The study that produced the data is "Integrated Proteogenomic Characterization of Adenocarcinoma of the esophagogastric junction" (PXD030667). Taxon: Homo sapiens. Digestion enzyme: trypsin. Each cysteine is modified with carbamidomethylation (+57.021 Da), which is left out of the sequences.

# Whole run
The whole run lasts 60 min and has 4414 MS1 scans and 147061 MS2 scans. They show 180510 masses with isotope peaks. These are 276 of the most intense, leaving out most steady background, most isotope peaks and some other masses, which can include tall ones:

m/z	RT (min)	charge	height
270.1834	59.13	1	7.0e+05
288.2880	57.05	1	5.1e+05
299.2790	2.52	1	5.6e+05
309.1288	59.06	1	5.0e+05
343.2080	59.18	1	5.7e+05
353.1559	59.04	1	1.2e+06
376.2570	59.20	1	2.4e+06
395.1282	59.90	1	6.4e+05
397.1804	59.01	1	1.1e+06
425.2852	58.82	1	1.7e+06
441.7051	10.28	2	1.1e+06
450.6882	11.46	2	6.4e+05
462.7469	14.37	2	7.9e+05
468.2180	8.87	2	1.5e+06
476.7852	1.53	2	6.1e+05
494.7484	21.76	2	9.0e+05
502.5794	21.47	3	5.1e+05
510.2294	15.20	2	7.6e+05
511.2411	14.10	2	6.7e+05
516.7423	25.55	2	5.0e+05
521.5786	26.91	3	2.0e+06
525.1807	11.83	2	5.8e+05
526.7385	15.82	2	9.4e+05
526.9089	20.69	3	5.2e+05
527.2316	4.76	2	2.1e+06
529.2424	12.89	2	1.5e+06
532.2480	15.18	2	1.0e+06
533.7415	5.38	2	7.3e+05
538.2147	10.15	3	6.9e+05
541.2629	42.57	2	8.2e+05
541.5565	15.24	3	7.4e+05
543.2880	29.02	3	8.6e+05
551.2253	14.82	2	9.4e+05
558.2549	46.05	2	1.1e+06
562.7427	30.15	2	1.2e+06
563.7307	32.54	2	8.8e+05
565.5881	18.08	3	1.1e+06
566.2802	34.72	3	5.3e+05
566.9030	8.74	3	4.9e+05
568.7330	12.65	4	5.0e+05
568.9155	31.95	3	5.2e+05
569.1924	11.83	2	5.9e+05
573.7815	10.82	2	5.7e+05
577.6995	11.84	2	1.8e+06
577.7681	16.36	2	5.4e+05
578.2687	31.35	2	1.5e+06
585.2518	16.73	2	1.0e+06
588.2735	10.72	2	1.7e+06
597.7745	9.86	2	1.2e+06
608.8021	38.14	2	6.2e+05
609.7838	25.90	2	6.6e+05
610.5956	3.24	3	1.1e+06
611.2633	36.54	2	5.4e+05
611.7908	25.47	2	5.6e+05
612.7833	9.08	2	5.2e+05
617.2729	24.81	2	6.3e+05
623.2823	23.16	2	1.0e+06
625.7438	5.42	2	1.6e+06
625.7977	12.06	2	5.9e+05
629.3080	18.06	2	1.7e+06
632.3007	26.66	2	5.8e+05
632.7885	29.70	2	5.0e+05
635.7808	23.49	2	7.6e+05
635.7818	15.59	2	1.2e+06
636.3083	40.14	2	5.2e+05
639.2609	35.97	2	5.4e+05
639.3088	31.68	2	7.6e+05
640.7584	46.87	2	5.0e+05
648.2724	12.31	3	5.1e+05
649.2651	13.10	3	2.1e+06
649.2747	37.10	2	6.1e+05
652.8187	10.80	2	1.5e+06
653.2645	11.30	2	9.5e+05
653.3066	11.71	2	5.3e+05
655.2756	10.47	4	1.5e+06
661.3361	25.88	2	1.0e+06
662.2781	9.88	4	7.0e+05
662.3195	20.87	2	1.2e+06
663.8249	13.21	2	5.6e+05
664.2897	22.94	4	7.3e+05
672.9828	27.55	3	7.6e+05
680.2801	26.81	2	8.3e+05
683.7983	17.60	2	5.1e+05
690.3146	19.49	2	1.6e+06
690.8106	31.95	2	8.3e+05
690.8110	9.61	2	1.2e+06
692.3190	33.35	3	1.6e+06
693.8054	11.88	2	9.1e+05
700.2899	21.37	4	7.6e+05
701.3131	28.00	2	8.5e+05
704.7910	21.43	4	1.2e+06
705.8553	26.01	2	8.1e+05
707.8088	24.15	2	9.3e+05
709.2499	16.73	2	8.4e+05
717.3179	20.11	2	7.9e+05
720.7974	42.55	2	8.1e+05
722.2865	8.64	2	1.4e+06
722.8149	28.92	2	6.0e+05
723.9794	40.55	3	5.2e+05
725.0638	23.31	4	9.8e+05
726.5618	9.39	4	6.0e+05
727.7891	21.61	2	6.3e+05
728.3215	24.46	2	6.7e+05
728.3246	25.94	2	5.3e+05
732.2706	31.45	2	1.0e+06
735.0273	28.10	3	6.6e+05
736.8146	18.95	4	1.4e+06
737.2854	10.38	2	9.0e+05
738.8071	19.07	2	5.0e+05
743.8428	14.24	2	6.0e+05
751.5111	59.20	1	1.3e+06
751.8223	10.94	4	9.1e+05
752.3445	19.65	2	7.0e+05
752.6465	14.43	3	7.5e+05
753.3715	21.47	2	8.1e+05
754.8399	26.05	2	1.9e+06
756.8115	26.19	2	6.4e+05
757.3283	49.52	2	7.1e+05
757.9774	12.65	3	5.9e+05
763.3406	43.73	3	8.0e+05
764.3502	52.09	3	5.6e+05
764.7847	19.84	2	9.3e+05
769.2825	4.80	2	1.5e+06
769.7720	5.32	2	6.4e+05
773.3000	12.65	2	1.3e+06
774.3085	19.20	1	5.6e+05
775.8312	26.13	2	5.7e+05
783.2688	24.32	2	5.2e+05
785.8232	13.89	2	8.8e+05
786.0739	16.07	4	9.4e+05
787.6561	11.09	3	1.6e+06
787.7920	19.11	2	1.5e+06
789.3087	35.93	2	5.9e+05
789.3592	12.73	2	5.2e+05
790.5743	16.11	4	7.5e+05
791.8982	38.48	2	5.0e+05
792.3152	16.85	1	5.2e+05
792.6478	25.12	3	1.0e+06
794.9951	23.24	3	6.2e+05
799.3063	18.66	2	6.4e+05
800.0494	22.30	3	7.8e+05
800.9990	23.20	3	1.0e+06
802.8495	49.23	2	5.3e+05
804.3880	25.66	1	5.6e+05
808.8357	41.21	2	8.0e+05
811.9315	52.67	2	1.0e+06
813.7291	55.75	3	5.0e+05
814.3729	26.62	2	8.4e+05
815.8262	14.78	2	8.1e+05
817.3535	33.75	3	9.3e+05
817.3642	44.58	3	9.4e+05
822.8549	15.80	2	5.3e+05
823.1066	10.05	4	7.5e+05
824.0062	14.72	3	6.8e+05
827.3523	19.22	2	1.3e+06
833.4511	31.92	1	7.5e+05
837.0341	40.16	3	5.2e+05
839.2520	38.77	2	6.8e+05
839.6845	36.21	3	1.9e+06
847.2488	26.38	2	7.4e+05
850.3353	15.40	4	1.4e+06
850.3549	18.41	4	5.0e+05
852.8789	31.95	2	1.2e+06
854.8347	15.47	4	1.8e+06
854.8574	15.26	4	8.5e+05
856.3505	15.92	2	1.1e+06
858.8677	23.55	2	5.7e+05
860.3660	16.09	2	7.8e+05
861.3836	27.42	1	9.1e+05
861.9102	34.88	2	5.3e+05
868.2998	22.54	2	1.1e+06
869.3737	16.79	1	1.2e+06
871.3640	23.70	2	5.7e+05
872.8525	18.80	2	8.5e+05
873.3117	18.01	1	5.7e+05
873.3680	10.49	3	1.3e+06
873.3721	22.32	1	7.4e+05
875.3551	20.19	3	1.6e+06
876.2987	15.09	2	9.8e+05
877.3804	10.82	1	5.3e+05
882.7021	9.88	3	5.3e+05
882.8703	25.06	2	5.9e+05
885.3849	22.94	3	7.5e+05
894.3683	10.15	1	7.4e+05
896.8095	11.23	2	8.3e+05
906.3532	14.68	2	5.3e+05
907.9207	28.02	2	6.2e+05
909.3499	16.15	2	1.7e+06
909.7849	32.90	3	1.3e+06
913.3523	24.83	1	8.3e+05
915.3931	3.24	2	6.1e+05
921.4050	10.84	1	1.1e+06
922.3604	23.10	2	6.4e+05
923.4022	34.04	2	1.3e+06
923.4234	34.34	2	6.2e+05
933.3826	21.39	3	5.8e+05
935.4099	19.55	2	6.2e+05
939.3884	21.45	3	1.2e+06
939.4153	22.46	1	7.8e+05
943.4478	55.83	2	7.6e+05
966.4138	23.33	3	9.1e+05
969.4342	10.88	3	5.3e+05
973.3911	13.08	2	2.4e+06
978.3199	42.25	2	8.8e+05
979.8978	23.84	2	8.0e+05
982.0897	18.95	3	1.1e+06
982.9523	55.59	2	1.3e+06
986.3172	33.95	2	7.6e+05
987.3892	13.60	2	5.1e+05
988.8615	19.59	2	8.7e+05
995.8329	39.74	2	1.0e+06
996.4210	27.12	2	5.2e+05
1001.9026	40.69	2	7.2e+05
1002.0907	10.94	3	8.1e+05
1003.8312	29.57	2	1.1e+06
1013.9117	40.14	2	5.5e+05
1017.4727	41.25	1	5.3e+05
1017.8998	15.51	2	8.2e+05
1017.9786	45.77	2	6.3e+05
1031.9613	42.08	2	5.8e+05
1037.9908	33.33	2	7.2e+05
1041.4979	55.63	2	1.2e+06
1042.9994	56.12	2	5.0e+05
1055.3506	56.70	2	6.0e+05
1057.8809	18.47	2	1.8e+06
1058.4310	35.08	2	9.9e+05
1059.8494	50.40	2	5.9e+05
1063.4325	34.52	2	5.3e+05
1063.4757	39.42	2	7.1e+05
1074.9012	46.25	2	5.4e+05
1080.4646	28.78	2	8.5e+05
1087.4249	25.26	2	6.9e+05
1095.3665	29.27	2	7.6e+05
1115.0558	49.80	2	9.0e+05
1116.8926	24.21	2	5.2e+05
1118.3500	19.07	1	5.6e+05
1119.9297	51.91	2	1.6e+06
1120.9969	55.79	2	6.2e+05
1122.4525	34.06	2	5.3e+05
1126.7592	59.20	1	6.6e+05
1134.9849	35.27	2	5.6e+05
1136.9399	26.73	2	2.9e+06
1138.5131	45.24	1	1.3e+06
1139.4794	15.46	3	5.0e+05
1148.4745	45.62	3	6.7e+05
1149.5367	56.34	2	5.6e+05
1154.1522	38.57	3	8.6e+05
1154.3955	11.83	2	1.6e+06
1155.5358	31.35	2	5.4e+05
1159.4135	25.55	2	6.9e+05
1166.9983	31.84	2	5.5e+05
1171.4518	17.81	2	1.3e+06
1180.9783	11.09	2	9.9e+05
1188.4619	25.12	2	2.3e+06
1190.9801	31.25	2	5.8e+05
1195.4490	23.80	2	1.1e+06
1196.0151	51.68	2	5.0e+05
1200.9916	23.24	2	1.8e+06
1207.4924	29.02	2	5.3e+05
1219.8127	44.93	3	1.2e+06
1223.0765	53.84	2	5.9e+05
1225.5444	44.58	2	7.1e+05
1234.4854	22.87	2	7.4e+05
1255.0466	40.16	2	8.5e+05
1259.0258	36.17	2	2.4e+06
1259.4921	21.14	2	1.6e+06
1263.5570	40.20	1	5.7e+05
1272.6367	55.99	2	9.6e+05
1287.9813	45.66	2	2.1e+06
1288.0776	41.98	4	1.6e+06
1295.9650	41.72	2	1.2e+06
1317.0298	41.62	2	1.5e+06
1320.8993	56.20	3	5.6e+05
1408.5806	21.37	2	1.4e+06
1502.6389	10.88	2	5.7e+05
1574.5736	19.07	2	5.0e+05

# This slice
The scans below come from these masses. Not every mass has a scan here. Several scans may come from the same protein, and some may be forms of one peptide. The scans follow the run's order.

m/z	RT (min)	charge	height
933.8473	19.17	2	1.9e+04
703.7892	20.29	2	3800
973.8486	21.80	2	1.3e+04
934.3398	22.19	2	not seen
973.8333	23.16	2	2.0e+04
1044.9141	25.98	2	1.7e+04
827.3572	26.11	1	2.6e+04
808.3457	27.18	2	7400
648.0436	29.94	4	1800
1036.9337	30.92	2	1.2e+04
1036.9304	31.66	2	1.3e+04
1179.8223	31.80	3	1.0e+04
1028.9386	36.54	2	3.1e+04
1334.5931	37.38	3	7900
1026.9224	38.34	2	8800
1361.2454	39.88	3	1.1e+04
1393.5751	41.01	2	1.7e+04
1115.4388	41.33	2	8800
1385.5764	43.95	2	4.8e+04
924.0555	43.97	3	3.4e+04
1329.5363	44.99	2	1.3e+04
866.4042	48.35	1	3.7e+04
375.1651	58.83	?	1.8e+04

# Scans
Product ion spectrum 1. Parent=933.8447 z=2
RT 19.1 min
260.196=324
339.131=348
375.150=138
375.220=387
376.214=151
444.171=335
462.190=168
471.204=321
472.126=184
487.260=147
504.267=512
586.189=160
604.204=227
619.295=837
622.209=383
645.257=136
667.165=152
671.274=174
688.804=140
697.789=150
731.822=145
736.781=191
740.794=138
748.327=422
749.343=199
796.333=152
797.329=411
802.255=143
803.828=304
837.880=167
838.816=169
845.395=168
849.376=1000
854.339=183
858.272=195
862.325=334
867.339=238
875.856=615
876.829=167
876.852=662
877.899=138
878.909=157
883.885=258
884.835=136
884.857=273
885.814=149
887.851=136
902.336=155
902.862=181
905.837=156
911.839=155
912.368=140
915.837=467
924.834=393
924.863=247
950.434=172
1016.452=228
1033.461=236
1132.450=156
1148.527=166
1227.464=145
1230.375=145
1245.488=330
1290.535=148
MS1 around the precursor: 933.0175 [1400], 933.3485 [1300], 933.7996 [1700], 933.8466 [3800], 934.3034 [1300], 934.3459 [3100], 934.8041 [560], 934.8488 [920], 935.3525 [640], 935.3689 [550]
Fragment annotation: {"260.196": "y2", "375.150": "b4", "375.220": "y3", "444.171": "b5-H2O", "462.190": "b5", "504.267": "y4", "604.204": "b6-H2O", "619.295": "y5", "622.209": "b6", "697.789": "y12-H3PO4++", "748.327": "y6", "849.376": "y7", "884.857": "p-H3PO4++", "924.834": "p-H2O++", "950.434": "y8", "1033.461": "y9-H3PO4", "1227.464": "y10-H2O", "1230.375": "b11-H2O", "1245.488": "y10"}
Hits:
1) GSTESCNT[Phospho]TTEDEDLK	high, 95%

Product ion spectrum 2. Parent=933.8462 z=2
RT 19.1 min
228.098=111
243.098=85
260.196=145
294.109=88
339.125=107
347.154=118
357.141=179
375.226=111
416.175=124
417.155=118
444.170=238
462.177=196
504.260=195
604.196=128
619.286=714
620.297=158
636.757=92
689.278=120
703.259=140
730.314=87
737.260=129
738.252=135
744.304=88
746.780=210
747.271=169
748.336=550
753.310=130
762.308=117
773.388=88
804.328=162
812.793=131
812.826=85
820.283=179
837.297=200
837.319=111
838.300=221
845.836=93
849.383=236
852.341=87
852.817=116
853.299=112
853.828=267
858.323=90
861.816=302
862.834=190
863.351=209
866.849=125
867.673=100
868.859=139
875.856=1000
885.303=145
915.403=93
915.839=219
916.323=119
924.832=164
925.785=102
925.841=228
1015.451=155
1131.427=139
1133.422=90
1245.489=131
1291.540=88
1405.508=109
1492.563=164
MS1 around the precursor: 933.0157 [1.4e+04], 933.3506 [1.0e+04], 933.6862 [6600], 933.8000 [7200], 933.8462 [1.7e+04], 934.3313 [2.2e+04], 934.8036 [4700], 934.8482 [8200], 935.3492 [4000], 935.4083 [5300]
Same precursor as scan 1 and at about the same time. The peaks in common include that scan's y2, y3, y4, y5, y6, y7 and y10.
Fragment annotation: {"228.098": "b3-H2O", "260.196": "y2", "357.141": "b4-H2O", "375.226": "y3", "444.170": "b5-H2O", "462.177": "b5", "504.260": "y4", "604.196": "b6-H2O", "619.286": "y5", "703.259": "y11++", "730.314": "y6-H2O", "738.252": "y12-NH3++", "746.780": "y12++", "748.336": "y6", "762.308": "y13-H3PO4++", "812.826": "y14-H3PO4++", "849.383": "y7", "852.817": "y14-H2O++", "853.299": "y14-NH3++", "861.816": "y14++", "924.832": "p-H2O++", "1131.427": "y9", "1245.489": "y10", "1405.508": "y11", "1492.563": "y12"}
Hits:
1) GSTESCNT[Phospho]TTEDEDLK	moderate, 65%
2) GSTESCNTT[Phospho]TEDEDLK	very low, 30%

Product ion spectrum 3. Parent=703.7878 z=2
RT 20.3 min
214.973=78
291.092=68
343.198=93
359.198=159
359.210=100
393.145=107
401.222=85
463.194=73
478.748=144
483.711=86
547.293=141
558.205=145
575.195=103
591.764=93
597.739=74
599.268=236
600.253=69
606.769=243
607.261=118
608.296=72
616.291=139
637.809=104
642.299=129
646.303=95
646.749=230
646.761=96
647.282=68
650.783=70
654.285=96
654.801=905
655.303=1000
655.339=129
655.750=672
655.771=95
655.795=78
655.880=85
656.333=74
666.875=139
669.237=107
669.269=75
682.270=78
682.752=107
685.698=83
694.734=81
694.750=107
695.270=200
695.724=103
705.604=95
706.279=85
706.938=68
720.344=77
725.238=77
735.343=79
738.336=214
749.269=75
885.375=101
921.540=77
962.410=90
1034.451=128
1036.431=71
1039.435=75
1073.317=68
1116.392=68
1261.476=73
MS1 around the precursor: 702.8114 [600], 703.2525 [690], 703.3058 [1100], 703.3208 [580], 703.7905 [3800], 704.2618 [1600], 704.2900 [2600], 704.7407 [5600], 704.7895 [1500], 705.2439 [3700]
Fragment annotation: {"558.205": "b9-NH3++", "654.801": "p-H3PO4++", "655.303": "p-H3PO4++ iso1", "669.237": "b5", "695.270": "p-NH3++", "720.344": "y6-H2O", "738.336": "y6", "1034.451": "b9-H3PO4"}
Hits:
1) RMS[Phospho]VDYNGEQK	low, 60%

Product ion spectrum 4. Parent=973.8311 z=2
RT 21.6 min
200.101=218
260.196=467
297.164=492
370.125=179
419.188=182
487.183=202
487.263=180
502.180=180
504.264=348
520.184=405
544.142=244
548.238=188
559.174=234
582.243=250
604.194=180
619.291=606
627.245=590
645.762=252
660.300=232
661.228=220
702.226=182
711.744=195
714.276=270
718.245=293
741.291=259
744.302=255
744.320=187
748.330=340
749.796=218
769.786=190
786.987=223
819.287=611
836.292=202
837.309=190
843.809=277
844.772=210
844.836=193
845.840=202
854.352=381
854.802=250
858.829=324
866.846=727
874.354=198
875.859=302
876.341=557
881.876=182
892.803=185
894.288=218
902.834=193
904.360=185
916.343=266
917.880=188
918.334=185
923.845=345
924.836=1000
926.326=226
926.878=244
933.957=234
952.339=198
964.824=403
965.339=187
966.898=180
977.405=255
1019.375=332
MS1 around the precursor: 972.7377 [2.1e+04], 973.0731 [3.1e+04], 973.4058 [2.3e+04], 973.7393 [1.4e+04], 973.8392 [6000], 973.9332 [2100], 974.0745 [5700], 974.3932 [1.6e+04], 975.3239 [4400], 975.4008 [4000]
Fragment annotation: {"260.196": "y2", "504.264": "y4", "604.194": "b6-H3PO4", "619.291": "y5", "718.245": "b7-H3PO4", "748.330": "y6", "892.803": "y14-H2O++", "924.836": "p-H3PO4++", "964.824": "p-H2O++", "965.339": "p-NH3++"}
Hits:
1) GSTES[Phospho]CNT[Phospho]TTEDEDLK	very low, 30%
2) GSTES[Phospho]CNTT[Phospho]TEDEDLK	very low, 25%
3) GST[Phospho]ESCNT[Phospho]TTEDEDLK	very low, 5%
4) GST[Phospho]ESCNTT[Phospho]TEDEDLK	very low, 5%

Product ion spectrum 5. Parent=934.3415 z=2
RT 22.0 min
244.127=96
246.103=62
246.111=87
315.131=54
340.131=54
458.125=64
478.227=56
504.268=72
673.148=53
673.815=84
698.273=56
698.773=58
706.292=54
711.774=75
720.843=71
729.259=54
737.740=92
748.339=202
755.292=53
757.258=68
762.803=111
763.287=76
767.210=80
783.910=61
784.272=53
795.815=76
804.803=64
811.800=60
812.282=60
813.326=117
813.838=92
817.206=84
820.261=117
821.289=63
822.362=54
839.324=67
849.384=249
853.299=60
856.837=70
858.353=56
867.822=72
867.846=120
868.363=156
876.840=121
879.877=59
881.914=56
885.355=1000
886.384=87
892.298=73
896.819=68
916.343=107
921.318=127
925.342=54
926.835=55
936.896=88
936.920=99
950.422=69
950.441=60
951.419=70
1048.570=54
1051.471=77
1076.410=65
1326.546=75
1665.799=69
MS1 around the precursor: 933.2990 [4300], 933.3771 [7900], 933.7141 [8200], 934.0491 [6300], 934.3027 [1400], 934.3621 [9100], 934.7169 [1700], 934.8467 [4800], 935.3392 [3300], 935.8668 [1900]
Compared with scan 1, this peptide measures about 0.99 Da heavier. Recurring here: scan 1's y4, y6, y7 and y8.
Fragment annotation: {"246.111": "b3", "504.268": "y4", "698.273": "y12-H3PO4++", "698.773": "y12-H3PO4++ iso1", "748.339": "y6", "762.803": "y13-H3PO4++", "811.800": "y13++", "813.326": "y14-H3PO4++", "817.206": "b7", "849.384": "y7", "853.299": "y14-H2O++", "856.837": "y15-H3PO4++", "885.355": "p-H3PO4++", "896.819": "y15-H2O++", "921.318": "b9-H3PO4", "925.342": "p-H2O++", "950.422": "y8", "951.419": "y8 iso1", "1051.471": "y9", "1326.546": "y11"}
Hits:
1) GSTES[Phospho]CN[Deamidated]TTTEDEDLK	moderate, 80%

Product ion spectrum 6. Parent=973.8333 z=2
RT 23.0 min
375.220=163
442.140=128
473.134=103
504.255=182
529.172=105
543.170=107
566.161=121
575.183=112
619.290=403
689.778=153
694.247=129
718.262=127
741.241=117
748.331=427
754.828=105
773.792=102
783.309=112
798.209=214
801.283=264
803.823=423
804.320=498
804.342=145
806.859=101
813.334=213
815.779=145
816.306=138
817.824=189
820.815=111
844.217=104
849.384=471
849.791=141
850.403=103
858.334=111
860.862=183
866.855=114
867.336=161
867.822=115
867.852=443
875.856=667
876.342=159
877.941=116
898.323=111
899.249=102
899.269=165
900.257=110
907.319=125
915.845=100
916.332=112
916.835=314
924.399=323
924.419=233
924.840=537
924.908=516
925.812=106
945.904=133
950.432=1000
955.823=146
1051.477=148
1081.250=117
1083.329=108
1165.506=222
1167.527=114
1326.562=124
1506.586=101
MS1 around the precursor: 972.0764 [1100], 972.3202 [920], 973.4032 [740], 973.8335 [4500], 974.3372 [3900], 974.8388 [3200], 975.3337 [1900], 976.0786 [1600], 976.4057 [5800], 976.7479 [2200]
Fragment annotation: {"375.220": "y3", "619.290": "y5", "748.331": "y6", "798.209": "b7-H3PO4", "849.384": "y7", "899.269": "b8-H3PO4", "924.840": "p-H3PO4++", "950.432": "y8", "1051.477": "y9", "1081.250": "b9-NH3", "1165.506": "y10"}
Hits:
1) GS[Phospho]TES[Phospho]CNTTTEDEDLK	low, 50%
2) GST[Phospho]ES[Phospho]CNTTTEDEDLK	very low, 30%
3) GS[Phospho]T[Phospho]ESCNTTTEDEDLK	very low, 10%

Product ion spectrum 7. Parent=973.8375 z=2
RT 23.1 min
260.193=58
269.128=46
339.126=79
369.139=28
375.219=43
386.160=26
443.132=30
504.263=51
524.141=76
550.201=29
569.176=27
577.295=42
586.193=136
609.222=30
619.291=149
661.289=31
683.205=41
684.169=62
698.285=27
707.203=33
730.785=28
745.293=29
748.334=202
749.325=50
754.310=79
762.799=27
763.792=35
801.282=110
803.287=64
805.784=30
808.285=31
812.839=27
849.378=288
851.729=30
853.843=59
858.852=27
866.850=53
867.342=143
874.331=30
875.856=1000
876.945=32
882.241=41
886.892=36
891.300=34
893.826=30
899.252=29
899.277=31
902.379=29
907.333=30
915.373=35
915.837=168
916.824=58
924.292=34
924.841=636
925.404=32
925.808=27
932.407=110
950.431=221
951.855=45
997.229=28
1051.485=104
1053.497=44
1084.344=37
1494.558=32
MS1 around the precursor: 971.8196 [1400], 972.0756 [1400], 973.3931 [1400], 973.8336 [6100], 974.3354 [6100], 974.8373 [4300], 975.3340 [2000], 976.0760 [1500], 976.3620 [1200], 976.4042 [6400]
Relative to scan 1, the neutral mass is about 79.99 Da heavier. Recurring here: scan 1's y2, y3, y4, y5, y6, y7 and y8.
Fragment annotation: {"260.193": "y2", "375.219": "y3", "504.263": "y4", "524.141": "b5-H3PO4", "619.291": "y5", "684.169": "b6-H3PO4", "748.334": "y6", "812.839": "y14-H3PO4++", "849.378": "y7", "899.252": "b8-H3PO4", "924.841": "p-H3PO4++", "932.407": "y8-H2O", "950.431": "y8", "997.229": "b8", "1051.485": "y9"}
Hits:
1) GS[Phospho]TES[Phospho]CNTTTEDEDLK	low, 55%
2) GST[Phospho]ES[Phospho]CNTTTEDEDLK	low, 40%
3) GS[Phospho]T[Phospho]ESCNTTTEDEDLK	very low, 5%

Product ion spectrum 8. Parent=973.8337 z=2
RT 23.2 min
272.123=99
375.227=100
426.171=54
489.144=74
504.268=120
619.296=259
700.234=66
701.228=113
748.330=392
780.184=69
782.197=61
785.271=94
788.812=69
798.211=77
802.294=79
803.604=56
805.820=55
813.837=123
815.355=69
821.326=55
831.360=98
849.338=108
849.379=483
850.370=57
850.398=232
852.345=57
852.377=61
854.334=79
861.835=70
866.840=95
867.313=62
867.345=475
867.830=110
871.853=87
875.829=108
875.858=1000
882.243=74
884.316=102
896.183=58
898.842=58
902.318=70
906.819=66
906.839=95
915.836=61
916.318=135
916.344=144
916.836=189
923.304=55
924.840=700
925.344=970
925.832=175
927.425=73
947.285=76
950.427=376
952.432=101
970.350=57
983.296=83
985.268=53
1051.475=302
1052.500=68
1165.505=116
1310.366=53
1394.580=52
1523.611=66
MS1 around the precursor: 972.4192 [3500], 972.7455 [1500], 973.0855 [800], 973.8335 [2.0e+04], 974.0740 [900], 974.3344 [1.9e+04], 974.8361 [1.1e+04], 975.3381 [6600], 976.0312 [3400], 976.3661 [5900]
Against scan 1, the neutral mass is about 79.98 Da heavier. Recurring here: scan 1's y3, y4, y5, y6, y7 and y8.
Fragment annotation: {"375.227": "y3", "489.144": "internal EDED", "504.268": "y4", "619.296": "y5", "748.330": "y6", "798.211": "b7-H3PO4", "802.294": "y13-H2O++", "831.360": "y7-H2O", "849.379": "y7", "861.835": "y14++", "896.183": "b7", "924.840": "p-H3PO4++", "925.344": "p-H3PO4++ iso1", "950.427": "y8", "1051.475": "y9", "1165.505": "y10", "1310.366": "b11-H2O", "1394.580": "y12-H3PO4", "1523.611": "y13-H3PO4"}
Hits:
1) GS[Phospho]TES[Phospho]CNTTTEDEDLK	moderate, 70%
2) GST[Phospho]ES[Phospho]CNTTTEDEDLK	very low, 25%

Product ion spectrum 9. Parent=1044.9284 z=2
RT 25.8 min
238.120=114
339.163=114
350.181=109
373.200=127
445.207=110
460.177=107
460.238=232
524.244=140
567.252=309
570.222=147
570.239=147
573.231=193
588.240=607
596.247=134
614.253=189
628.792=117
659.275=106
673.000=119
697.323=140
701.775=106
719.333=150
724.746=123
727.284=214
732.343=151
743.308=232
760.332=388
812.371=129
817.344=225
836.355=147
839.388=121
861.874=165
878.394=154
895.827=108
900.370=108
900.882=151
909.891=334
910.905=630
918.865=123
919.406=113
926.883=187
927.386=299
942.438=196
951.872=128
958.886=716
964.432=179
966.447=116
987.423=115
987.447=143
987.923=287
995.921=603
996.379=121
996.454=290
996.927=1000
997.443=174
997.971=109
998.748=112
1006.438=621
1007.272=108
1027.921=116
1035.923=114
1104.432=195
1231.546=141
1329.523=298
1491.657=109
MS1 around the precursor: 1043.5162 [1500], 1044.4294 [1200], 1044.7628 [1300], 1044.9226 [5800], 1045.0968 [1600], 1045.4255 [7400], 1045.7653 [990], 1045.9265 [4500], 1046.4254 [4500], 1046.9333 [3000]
Fragment annotation: {"339.163": "b4-H2O", "567.252": "y5", "588.240": "internal PSAGM[Oxidation]Q", "614.253": "b7-H2O", "727.284": "y6", "743.308": "b8-NH3", "760.332": "b8", "909.891": "y17-H3PO4++", "926.883": "y17-CH4SO++", "927.386": "y17-CH4SO++ iso1", "958.886": "y17++", "1006.438": "y9-H3PO4", "1035.923": "p-H2O++", "1104.432": "y9", "1231.546": "y11-H3PO4", "1329.523": "y11"}
Hits:
1) TAPSAGM[Oxidation]QPQPS[Phospho]LCSSAM[Oxidation]R	high, 90%

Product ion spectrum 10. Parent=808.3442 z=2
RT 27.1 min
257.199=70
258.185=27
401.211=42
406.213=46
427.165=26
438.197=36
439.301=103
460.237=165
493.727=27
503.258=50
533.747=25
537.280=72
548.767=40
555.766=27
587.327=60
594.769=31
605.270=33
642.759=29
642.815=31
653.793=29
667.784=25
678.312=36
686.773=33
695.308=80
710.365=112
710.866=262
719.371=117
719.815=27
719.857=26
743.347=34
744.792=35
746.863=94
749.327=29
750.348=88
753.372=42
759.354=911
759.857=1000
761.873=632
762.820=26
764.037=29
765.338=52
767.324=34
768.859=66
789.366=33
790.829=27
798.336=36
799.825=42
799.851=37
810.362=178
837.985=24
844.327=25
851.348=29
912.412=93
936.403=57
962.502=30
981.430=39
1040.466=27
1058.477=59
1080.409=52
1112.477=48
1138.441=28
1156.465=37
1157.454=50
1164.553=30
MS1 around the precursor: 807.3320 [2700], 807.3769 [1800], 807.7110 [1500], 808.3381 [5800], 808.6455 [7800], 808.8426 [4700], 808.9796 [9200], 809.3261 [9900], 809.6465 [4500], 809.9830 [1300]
Fragment annotation: {"257.199": "b2", "439.301": "b4-H3PO4", "460.237": "y4", "537.280": "b4", "678.312": "y6", "695.308": "y12-H3PO4++", "753.372": "b6-H3PO4", "759.354": "p-H3PO4++", "759.857": "p-H3PO4++ iso1", "765.338": "y7", "799.825": "p-NH3++", "851.348": "b6", "912.412": "y8", "981.430": "y9-H3PO4", "1058.477": "b9-H3PO4", "1138.441": "b9-H2O", "1156.465": "b9"}
Hits:
1) KKT[Phospho]VS[Phospho]FSSMPSEK	very high, 99%

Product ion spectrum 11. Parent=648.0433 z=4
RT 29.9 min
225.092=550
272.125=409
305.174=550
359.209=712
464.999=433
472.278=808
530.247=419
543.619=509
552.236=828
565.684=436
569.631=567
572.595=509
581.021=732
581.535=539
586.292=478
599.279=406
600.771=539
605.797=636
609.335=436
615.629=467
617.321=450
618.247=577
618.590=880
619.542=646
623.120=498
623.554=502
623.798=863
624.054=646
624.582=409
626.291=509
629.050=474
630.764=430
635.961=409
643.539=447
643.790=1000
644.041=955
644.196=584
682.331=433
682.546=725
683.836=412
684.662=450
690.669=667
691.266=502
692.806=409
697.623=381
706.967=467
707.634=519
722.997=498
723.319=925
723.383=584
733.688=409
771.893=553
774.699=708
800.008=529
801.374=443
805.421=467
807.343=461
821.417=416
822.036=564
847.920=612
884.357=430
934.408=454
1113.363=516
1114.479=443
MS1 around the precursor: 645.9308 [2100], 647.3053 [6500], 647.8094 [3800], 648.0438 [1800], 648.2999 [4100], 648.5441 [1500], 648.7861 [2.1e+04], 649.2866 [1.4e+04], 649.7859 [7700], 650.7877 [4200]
Fragment annotation: {"305.174": "y5++", "472.278": "y4", "552.236": "b5", "609.335": "y5", "623.554": "p-H3PO4++++", "643.539": "p-H2O++++", "643.790": "p-NH3++++", "644.041": "p-NH3++++ iso1", "722.997": "y18+++", "723.383": "y6", "805.421": "y7-NH3", "884.357": "b15++"}
Hits:
1) AVDHEET[Phospho]PVRYSSSEVNHLSPR	low, 45%
2) AVDHEETPVRY[Phospho]SSSEVNHLSPR	very low, 35%

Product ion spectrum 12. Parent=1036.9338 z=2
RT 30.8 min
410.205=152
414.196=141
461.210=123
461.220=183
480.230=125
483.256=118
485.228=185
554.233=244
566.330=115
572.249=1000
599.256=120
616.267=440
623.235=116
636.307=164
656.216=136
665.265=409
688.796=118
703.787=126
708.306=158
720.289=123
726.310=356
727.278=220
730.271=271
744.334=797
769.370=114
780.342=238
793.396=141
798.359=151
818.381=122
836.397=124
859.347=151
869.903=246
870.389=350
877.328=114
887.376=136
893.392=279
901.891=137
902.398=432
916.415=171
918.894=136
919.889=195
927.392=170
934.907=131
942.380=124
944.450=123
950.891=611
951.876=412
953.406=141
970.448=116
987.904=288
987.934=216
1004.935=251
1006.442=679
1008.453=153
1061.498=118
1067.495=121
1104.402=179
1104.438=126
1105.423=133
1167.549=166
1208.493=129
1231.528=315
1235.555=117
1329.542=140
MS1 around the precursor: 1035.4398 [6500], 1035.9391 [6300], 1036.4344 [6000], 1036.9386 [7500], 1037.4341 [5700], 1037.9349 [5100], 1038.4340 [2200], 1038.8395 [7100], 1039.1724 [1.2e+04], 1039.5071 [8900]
Compared with scan 9, the neutral mass is about 15.99 Da lighter. Shared peaks include that scan's y6, y9 and y11. Moved by the same mass, divided by the ion's charge: scan 9's b8 to 744.334, y17++ to 950.891.
Fragment annotation: {"410.205": "b5-H2O", "480.230": "y4", "485.228": "b6", "572.249": "internal PSAGMQ", "616.267": "b7", "665.265": "y11++", "720.289": "y12-H2O++", "726.310": "b8-H2O", "727.278": "y6", "744.334": "b8", "901.891": "y17-H3PO4++", "918.894": "y17-CH4SO++", "942.380": "y17-NH3++", "950.891": "y17++", "987.934": "p-H3PO4++", "1004.935": "p-CH4SO++", "1006.442": "y9-H3PO4", "1104.438": "y9", "1329.542": "y11"}
Hits:
1) TAPSAGMQPQPS[Phospho]LCSSAM[Oxidation]R	low, 55%
2) TAPSAGMQPQPSLCS[Phospho]SAM[Oxidation]R	very low, 25%
3) TAPSAGMQPQPSLCSS[Phospho]AM[Oxidation]R	very low, 5%

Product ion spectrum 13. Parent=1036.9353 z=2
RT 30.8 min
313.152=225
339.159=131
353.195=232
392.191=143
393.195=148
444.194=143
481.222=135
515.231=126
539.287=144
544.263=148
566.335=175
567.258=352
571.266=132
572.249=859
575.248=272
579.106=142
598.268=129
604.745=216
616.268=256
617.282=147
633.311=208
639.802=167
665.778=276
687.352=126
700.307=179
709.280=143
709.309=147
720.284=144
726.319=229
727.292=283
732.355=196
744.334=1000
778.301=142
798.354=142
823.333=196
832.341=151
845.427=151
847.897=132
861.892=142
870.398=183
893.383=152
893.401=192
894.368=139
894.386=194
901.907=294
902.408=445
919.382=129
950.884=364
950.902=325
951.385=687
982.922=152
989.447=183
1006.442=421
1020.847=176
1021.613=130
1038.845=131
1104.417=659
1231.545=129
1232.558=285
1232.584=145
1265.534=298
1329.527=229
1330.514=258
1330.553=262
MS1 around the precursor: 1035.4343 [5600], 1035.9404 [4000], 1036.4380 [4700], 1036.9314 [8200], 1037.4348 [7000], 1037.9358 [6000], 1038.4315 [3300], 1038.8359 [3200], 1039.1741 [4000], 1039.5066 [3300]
Relative to scan 9, the neutral mass is about 15.99 Da lighter. Shared peaks include scan 9's y5, y6, y9 and y11. Moved by the same mass, divided by the ion's charge: scan 9's b8 to 744.334, y17++ to 950.884.
Fragment annotation: {"313.152": "internal PSAG", "393.195": "y3", "444.194": "internal PSAGM", "567.258": "y5", "572.249": "internal PSAGMQ", "598.268": "b7-H2O", "616.268": "b7", "709.280": "y6-H2O", "720.284": "y12-H2O++", "726.319": "b8-H2O", "727.292": "y6", "744.334": "b8", "823.333": "y14++", "901.907": "y17-H3PO4++", "902.408": "y17-H3PO4++ iso1", "950.884": "y17++", "951.385": "y17++ iso1", "1006.442": "y9-H3PO4", "1104.417": "y9", "1231.545": "y11-H3PO4", "1265.534": "y11-CH4SO", "1329.527": "y11"}
Hits:
1) TAPSAGMQPQPS[Phospho]LCSSAM[Oxidation]R	high, 85%

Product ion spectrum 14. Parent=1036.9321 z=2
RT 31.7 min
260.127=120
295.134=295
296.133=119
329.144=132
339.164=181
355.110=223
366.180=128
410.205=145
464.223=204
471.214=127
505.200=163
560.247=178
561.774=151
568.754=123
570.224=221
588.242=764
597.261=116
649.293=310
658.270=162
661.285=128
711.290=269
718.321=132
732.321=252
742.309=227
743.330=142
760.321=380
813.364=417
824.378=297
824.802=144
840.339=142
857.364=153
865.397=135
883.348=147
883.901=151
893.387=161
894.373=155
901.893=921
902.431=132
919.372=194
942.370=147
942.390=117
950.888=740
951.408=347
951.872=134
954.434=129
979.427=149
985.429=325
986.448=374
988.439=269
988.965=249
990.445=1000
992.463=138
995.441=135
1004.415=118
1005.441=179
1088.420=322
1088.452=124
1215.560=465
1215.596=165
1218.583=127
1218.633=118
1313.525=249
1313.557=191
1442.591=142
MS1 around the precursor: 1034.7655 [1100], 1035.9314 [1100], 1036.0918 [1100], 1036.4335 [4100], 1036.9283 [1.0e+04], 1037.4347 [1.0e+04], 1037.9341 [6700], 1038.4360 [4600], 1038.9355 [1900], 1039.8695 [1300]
Relative to scan 9, the neutral mass is about 15.99 Da lighter. The peaks in common include scan 9's b8. Shifted by that mass, divided by the ion's charge: that scan's y6 to 711.290, y9 to 1088.420, y11 to 1313.525, y17++ to 950.888.
Fragment annotation: {"339.164": "b4-H2O", "410.205": "b5-H2O", "464.223": "y4", "588.242": "internal PSAGM[Oxidation]Q", "711.290": "y6", "742.309": "b8-H2O", "760.321": "b8", "824.378": "y7", "840.339": "b9-NH3", "857.364": "b9", "893.387": "y8-H3PO4", "901.893": "y17-H3PO4++", "942.370": "y17-NH3++", "950.888": "y17++", "985.429": "b10", "990.445": "y9-H3PO4", "1088.420": "y9", "1215.560": "y11-H3PO4", "1313.525": "y11"}
Hits:
1) TAPSAGM[Oxidation]QPQPS[Phospho]LCSSAMR	high, 85%

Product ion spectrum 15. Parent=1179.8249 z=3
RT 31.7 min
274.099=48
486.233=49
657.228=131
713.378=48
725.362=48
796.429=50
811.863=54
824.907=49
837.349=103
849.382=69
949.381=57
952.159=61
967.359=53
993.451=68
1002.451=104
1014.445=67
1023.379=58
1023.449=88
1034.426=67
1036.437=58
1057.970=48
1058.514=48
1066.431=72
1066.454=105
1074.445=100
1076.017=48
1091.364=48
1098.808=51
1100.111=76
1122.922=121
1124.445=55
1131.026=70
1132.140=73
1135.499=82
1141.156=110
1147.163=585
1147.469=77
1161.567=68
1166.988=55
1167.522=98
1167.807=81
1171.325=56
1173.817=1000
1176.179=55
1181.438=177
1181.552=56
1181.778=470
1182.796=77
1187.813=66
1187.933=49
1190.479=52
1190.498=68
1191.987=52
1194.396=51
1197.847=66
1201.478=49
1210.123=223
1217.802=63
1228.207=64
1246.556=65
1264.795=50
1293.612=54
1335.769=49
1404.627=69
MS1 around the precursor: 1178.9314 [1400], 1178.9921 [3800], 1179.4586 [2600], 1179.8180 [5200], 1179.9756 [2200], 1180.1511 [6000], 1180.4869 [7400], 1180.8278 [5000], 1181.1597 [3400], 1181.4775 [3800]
Fragment annotation: {"274.099": "internal TDG", "824.907": "b16++", "849.382": "y7", "1014.445": "b19-H2O++", "1023.449": "b19++", "1034.426": "y9-NH3", "1057.970": "b20-H3PO4++", "1122.922": "y19++", "1147.163": "p-H3PO4+++", "1173.817": "p-H2O+++", "1293.612": "b12"}
Hits:
1) EPQTTVVHNATDGIKGS[Phospho]TES[Phospho]CNTTTEDEDLK	very low, 15%
2) EPQTTVVHNATDGIKGS[Phospho]T[Phospho]ESCNTTTEDEDLK	very low, 5%
3) EPQTTVVHNATDGIKGS[Phospho]TESCNTT[Phospho]TEDEDLK	very low, 5%
4) EPQTTVVHNATDGIKGS[Phospho]TESCNT[Phospho]TTEDEDLK	very low, 5%

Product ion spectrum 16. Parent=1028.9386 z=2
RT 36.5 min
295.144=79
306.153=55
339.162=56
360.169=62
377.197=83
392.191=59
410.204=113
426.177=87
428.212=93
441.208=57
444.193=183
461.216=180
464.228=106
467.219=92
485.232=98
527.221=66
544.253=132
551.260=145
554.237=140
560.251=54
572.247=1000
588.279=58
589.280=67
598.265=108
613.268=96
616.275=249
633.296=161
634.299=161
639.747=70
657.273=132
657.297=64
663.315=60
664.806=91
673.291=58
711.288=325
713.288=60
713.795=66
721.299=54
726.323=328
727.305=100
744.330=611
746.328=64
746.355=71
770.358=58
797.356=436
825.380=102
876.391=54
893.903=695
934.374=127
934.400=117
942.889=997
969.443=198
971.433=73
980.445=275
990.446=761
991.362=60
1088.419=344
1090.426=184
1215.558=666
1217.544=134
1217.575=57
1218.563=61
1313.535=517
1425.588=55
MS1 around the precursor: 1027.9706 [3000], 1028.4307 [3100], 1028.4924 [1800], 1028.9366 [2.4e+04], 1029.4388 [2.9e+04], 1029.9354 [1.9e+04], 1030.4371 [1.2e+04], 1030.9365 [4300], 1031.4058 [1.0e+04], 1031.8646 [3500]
Relative to scan 14, the neutral mass is about 15.99 Da lighter. Recurring here: scan 14's y4, y6, y9 and y11. Moved by the same mass, divided by the ion's charge: scan 14's b8 to 744.330, b10 to 969.443, y17++ to 942.889.
Fragment annotation: {"339.162": "b4-H2O", "360.169": "y3-NH3", "377.197": "y3", "410.204": "b5-H2O", "428.212": "b5", "464.228": "y4", "467.219": "b6-H2O", "485.232": "b6", "551.260": "y5", "572.247": "internal PSAGMQ", "588.279": "a7", "598.265": "b7-H2O", "616.275": "b7", "657.273": "y11++", "711.288": "y6", "721.299": "y12++", "726.323": "b8-H2O", "727.305": "b8-NH3", "744.330": "b8", "893.903": "y17-H3PO4++", "934.374": "y17-NH3++", "942.889": "y17++", "969.443": "b10", "990.446": "y9-H3PO4", "991.362": "y8", "1088.419": "y9", "1215.558": "y11-H3PO4", "1313.535": "y11"}
Hits:
1) TAPSAGMQPQPS[Phospho]LCSSAMR	very high, 99%

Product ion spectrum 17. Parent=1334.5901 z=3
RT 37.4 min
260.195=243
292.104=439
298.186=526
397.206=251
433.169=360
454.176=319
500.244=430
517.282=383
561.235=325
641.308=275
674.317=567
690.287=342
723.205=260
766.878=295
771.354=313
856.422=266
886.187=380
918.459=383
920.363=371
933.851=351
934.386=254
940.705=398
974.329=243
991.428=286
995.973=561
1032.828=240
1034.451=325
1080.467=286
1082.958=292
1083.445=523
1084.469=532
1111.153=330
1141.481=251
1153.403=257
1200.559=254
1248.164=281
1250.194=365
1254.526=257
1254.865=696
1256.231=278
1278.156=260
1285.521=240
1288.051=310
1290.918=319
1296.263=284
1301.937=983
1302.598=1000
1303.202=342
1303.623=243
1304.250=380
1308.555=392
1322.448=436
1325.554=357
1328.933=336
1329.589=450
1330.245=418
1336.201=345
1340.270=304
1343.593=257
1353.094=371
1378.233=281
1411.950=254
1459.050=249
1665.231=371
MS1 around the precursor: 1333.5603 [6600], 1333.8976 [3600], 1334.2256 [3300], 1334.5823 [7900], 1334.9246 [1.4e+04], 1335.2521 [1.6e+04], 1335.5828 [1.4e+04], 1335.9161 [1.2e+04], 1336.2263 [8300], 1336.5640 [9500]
Fragment annotation: no assignments
Hits: unknown

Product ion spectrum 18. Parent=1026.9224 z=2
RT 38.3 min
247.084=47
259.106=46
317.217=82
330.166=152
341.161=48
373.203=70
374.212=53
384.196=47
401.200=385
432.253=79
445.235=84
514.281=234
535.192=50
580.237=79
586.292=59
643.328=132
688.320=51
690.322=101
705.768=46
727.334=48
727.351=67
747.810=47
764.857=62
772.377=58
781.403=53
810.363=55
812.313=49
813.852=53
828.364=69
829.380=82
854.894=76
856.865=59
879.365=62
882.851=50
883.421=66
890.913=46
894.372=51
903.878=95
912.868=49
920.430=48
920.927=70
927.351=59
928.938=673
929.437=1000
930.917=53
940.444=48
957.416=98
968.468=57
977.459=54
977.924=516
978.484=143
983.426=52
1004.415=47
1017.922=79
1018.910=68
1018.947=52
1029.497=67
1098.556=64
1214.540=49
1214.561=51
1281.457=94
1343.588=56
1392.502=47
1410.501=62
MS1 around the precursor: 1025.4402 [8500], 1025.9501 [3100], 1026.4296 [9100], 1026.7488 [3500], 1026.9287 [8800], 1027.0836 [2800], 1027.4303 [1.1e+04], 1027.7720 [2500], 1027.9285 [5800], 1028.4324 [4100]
Fragment annotation: {"317.217": "y3", "330.166": "b3", "401.200": "b4", "432.253": "y4", "514.281": "b5", "643.328": "b6", "690.322": "y6", "705.768": "y11++", "772.377": "b7", "977.924": "p-H3PO4++", "1017.922": "p-H2O++", "1029.497": "b9", "1281.457": "y10", "1392.502": "y11-H2O", "1410.501": "y11"}
Hits:
1) SLEAIEEKES[Phospho]S[Phospho]EEN[Deamidated]GKL	moderate, 80%

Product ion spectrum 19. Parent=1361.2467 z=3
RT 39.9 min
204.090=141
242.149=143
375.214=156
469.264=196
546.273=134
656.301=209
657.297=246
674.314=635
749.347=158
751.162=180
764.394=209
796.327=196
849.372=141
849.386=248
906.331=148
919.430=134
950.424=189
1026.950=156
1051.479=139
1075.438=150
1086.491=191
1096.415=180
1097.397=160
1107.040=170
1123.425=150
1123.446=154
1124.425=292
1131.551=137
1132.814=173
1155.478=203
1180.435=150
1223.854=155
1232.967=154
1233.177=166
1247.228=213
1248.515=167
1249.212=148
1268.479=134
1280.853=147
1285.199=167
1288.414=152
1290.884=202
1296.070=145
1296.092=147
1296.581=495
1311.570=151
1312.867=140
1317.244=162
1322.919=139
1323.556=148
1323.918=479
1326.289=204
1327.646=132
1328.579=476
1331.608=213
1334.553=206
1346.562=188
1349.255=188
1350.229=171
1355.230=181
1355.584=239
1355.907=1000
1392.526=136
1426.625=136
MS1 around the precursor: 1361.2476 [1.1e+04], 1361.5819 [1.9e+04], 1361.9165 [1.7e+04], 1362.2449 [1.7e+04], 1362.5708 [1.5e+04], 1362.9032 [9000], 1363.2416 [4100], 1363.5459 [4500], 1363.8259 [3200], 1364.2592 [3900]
Fragment annotation: {"749.347": "b14-H2O++", "849.386": "y7", "950.424": "y8", "1051.479": "y9", "1355.230": "p-NH3+++"}
Hits:
1) S[Phospho]DGGVKEPQTTVVHNATDGIKGSTES[Phospho]CNTTTEDEDLK at M+1	very low, 20%
2) SDGGVKEPQTTVVHN[Deamidated]ATDGIKGS[Phospho]TES[Phospho]CNTTTEDEDLK	very low, 10%
3) S[Phospho]DGGVKEPQTTVVHNATDGIKGS[Phospho]TESCNTTTEDEDLK at M+1	very low, 5%

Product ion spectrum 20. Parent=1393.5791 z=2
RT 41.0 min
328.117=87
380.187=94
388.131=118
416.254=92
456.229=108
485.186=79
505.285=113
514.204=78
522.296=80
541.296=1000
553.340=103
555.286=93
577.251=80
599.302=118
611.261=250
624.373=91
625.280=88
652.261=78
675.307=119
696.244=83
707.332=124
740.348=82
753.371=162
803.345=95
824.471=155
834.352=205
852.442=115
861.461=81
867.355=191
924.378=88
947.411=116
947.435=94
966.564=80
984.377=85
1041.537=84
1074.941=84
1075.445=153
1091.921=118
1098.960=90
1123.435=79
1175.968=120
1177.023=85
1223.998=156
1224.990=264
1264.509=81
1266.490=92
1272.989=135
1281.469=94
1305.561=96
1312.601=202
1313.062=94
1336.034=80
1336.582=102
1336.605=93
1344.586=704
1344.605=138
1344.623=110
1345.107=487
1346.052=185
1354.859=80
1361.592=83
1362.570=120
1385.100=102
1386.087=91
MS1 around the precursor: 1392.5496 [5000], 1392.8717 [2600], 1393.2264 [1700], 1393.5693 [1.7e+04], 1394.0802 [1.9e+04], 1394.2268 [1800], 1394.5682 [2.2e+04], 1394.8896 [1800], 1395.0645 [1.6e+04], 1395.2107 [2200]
Fragment annotation: {"541.296": "b5", "611.261": "internal PSDPDV", "753.371": "b7", "803.345": "y7-CH4SO", "852.442": "b8", "867.355": "y7", "1123.435": "y19++", "1223.998": "y22-H3PO4++", "1272.989": "y22++", "1344.586": "p-H3PO4++"}
Hits:
1) KLPSDPDVLEGEVT[Phospho]DEDEEAEM[Oxidation]SR	low, 55%

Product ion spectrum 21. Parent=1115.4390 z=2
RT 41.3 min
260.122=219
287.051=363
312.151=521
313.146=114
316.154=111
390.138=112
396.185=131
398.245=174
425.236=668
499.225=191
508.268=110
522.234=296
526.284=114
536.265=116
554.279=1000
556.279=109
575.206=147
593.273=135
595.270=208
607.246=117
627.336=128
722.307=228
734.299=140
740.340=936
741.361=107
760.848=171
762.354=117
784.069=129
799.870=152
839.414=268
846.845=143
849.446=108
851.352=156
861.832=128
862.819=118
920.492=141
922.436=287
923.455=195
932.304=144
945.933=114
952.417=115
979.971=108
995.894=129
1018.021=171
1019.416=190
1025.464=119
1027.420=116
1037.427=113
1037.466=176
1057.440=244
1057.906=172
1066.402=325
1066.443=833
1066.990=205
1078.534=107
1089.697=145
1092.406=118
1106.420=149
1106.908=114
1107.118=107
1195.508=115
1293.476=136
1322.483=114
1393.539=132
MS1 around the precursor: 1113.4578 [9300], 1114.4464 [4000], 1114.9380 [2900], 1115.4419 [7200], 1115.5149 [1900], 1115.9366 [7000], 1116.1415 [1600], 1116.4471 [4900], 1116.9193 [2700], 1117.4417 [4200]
Fragment annotation: {"312.151": "b3", "425.236": "b4", "522.234": "y4", "526.284": "a5", "536.265": "b5-H2O", "554.279": "b5", "593.273": "y5", "722.307": "y6", "740.340": "b7", "839.414": "b8", "851.352": "y7", "922.436": "b9-H3PO4", "1037.466": "b10-H3PO4", "1057.906": "y18-H2O++", "1066.443": "p-H3PO4++", "1106.420": "p-H2O++", "1106.908": "p-NH3++", "1293.476": "y11-H3PO4"}
Hits:
1) PDVLEGEVT[Phospho]DEDEEAEMSR	very high, 99%

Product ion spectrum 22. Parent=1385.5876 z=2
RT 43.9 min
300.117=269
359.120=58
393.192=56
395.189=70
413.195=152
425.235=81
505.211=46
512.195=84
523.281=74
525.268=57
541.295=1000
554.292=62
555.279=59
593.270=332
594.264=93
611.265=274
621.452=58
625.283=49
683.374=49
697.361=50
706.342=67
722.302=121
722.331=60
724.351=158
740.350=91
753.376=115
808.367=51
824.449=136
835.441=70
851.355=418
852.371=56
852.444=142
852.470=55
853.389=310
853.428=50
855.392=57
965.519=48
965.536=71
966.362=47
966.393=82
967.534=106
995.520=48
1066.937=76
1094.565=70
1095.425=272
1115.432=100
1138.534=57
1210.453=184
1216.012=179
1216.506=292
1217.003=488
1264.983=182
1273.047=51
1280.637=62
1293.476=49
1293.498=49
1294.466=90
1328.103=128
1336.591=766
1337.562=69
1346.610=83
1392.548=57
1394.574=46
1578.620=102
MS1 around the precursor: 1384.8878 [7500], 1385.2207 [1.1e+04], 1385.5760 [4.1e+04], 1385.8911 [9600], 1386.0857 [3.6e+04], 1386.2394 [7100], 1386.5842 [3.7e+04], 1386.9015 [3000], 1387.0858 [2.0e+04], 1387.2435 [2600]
Against scan 21, this peptide measures about 540.30 Da heavier. Shared peaks include that scan's y5, y6 and y7. Shifted by that mass: scan 21's b3 to 852.444 (b8 here), b4 to 965.536 (b9 here), b5 to 1094.565 (b10 here), b7 to 1280.637 (b12 here).
Fragment annotation: {"300.117": "internal PSD", "393.192": "y3", "425.235": "internal PDVL", "505.211": "y4-NH3", "512.195": "internal PSDPD", "523.281": "b5-H2O", "541.295": "b5", "593.270": "y5", "611.265": "internal PSDPDV", "722.302": "y6", "753.376": "b7", "824.449": "a8", "851.355": "y7", "852.444": "b8", "965.536": "b9", "966.393": "y8", "1094.565": "b10", "1095.425": "y9", "1115.432": "y19++", "1210.453": "y10", "1216.012": "y22-H3PO4++", "1216.506": "y22-H3PO4++ iso1", "1217.003": "y22-H3PO4++ iso2", "1264.983": "y22++", "1280.637": "b12", "1293.498": "y11-H3PO4", "1336.591": "p-H3PO4++", "1392.548": "y12-H3PO4", "1578.620": "y14-H3PO4"}
Hits:
1) KLPSDPDVLEGEVT[Phospho]DEDEEAEMSR	very high, 99%

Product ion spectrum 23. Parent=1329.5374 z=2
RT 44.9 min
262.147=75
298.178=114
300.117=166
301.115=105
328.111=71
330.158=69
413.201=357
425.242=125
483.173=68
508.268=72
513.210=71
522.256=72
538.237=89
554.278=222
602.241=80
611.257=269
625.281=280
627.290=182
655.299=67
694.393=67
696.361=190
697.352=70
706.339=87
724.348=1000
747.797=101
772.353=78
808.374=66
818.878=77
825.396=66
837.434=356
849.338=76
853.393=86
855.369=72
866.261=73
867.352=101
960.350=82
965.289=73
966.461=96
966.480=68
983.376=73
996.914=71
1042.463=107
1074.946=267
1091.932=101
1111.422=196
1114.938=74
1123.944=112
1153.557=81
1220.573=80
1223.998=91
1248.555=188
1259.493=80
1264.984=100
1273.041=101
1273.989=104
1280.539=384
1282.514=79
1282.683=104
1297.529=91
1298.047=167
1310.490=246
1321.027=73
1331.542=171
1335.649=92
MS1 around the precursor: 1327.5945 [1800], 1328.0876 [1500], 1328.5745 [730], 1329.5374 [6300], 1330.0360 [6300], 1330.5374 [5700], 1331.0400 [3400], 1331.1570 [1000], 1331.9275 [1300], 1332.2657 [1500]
Fragment annotation: {"262.147": "y2", "298.178": "b3", "300.117": "internal PSD", "328.111": "internal DPD", "413.201": "b4", "425.242": "internal PDVL", "538.237": "y4", "554.278": "internal PDVLE", "625.281": "b6", "696.361": "a7", "706.339": "b7-H2O", "724.348": "b7", "837.434": "b8", "849.338": "y7-H2O", "867.352": "y7", "966.480": "b9", "1111.422": "y9", "1114.938": "y19-NH3++", "1223.998": "y22-H3PO4++", "1280.539": "p-H3PO4++", "1297.529": "p-CH4SO++", "1321.027": "p-NH3++"}
Hits:
1) LPSDPDVLEGEVT[Phospho]DEDEEAEM[Oxidation]SR	very high, 98%

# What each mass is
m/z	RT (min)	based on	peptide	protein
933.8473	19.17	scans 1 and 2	GSTESCNT[Phospho]TTEDEDLK	CAMK2G (or a close relative)
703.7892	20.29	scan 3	RMS[Phospho]VDYNGEQK (uncertain)	PLCL1, if the peptide is right
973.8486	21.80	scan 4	GSTES[Phospho]CNT[Phospho]TTEDEDLK (only a guess)	CAMK2G (or a close relative), if the peptide is right
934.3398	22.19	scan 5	GSTES[Phospho]CN[Deamidated]TTTEDEDLK (uncertain)	CAMK2G (or a close relative), if the peptide is right
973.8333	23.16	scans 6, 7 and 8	GS[Phospho]TES[Phospho]CNTTTEDEDLK (site uncertain)	CAMK2G (or a close relative)
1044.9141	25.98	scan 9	TAPSAGM[Oxidation]QPQPS[Phospho]LCSSAM[Oxidation]R	CAMK2G (or a close relative)
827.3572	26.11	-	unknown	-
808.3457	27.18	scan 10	KKT[Phospho]VS[Phospho]FSSMPSEK	PLCL1
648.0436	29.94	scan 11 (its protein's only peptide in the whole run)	AVDHEET[Phospho]PVRYSSSEVNHLSPR (only a guess)	DCBLD2, if the peptide is right (rests on one peptide)
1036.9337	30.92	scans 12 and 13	TAPSAGMQPQPS[Phospho]LCSSAM[Oxidation]R	CAMK2G (or a close relative)
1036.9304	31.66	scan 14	TAPSAGM[Oxidation]QPQPS[Phospho]LCSSAMR	CAMK2G (or a close relative)
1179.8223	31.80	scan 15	EPQTTVVHNATDGIKGS[Phospho]TES[Phospho]CNTTTEDEDLK (only a guess)	CAMK2G (or a close relative), if the peptide is right
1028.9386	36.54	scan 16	TAPSAGMQPQPS[Phospho]LCSSAMR	CAMK2G (or a close relative)
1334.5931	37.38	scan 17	unknown	-
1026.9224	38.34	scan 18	SLEAIEEKES[Phospho]S[Phospho]EEN[Deamidated]GKL (uncertain)	PLCL1, if the peptide is right
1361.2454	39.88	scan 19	S[Phospho]DGGVKEPQTTVVHNATDGIKGSTES[Phospho]CNTTTEDEDLK at M+1 (only a guess)	CAMK2G, if the peptide is right
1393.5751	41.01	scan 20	KLPSDPDVLEGEVT[Phospho]DEDEEAEM[Oxidation]SR (uncertain)	PLCL1, if the peptide is right
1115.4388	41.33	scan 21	PDVLEGEVT[Phospho]DEDEEAEMSR	PLCL1
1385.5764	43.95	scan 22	KLPSDPDVLEGEVT[Phospho]DEDEEAEMSR	PLCL1
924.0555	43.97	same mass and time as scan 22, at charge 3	KLPSDPDVLEGEVT[Phospho]DEDEEAEMSR	PLCL1
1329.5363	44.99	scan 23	LPSDPDVLEGEVT[Phospho]DEDEEAEM[Oxidation]SR	PLCL1
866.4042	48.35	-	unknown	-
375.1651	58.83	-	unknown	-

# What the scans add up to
- Scans 1, 2, 6, 7, 8, 9, 12, 13, 14 and 16: 2 peptides of Isoform 3 of Calcium/calmodulin-dependent protein kinase type II subunit gamma (CAMK2G, Q13555-3). These scans cover residues 346-361 and 374-392 of its 524 residues. Each could also come from a close relative. Scans 4, 5, 15 and 19 may belong here too.
- Scans 10, 21, 22 and 23: 4 peptides of Inactive phospholipase C-like protein 1 (PLCL1, Q15111). These scans cover residues 91-103 and 543-566 of its 1095 residues. Scans 3, 18 and 20 may belong here too.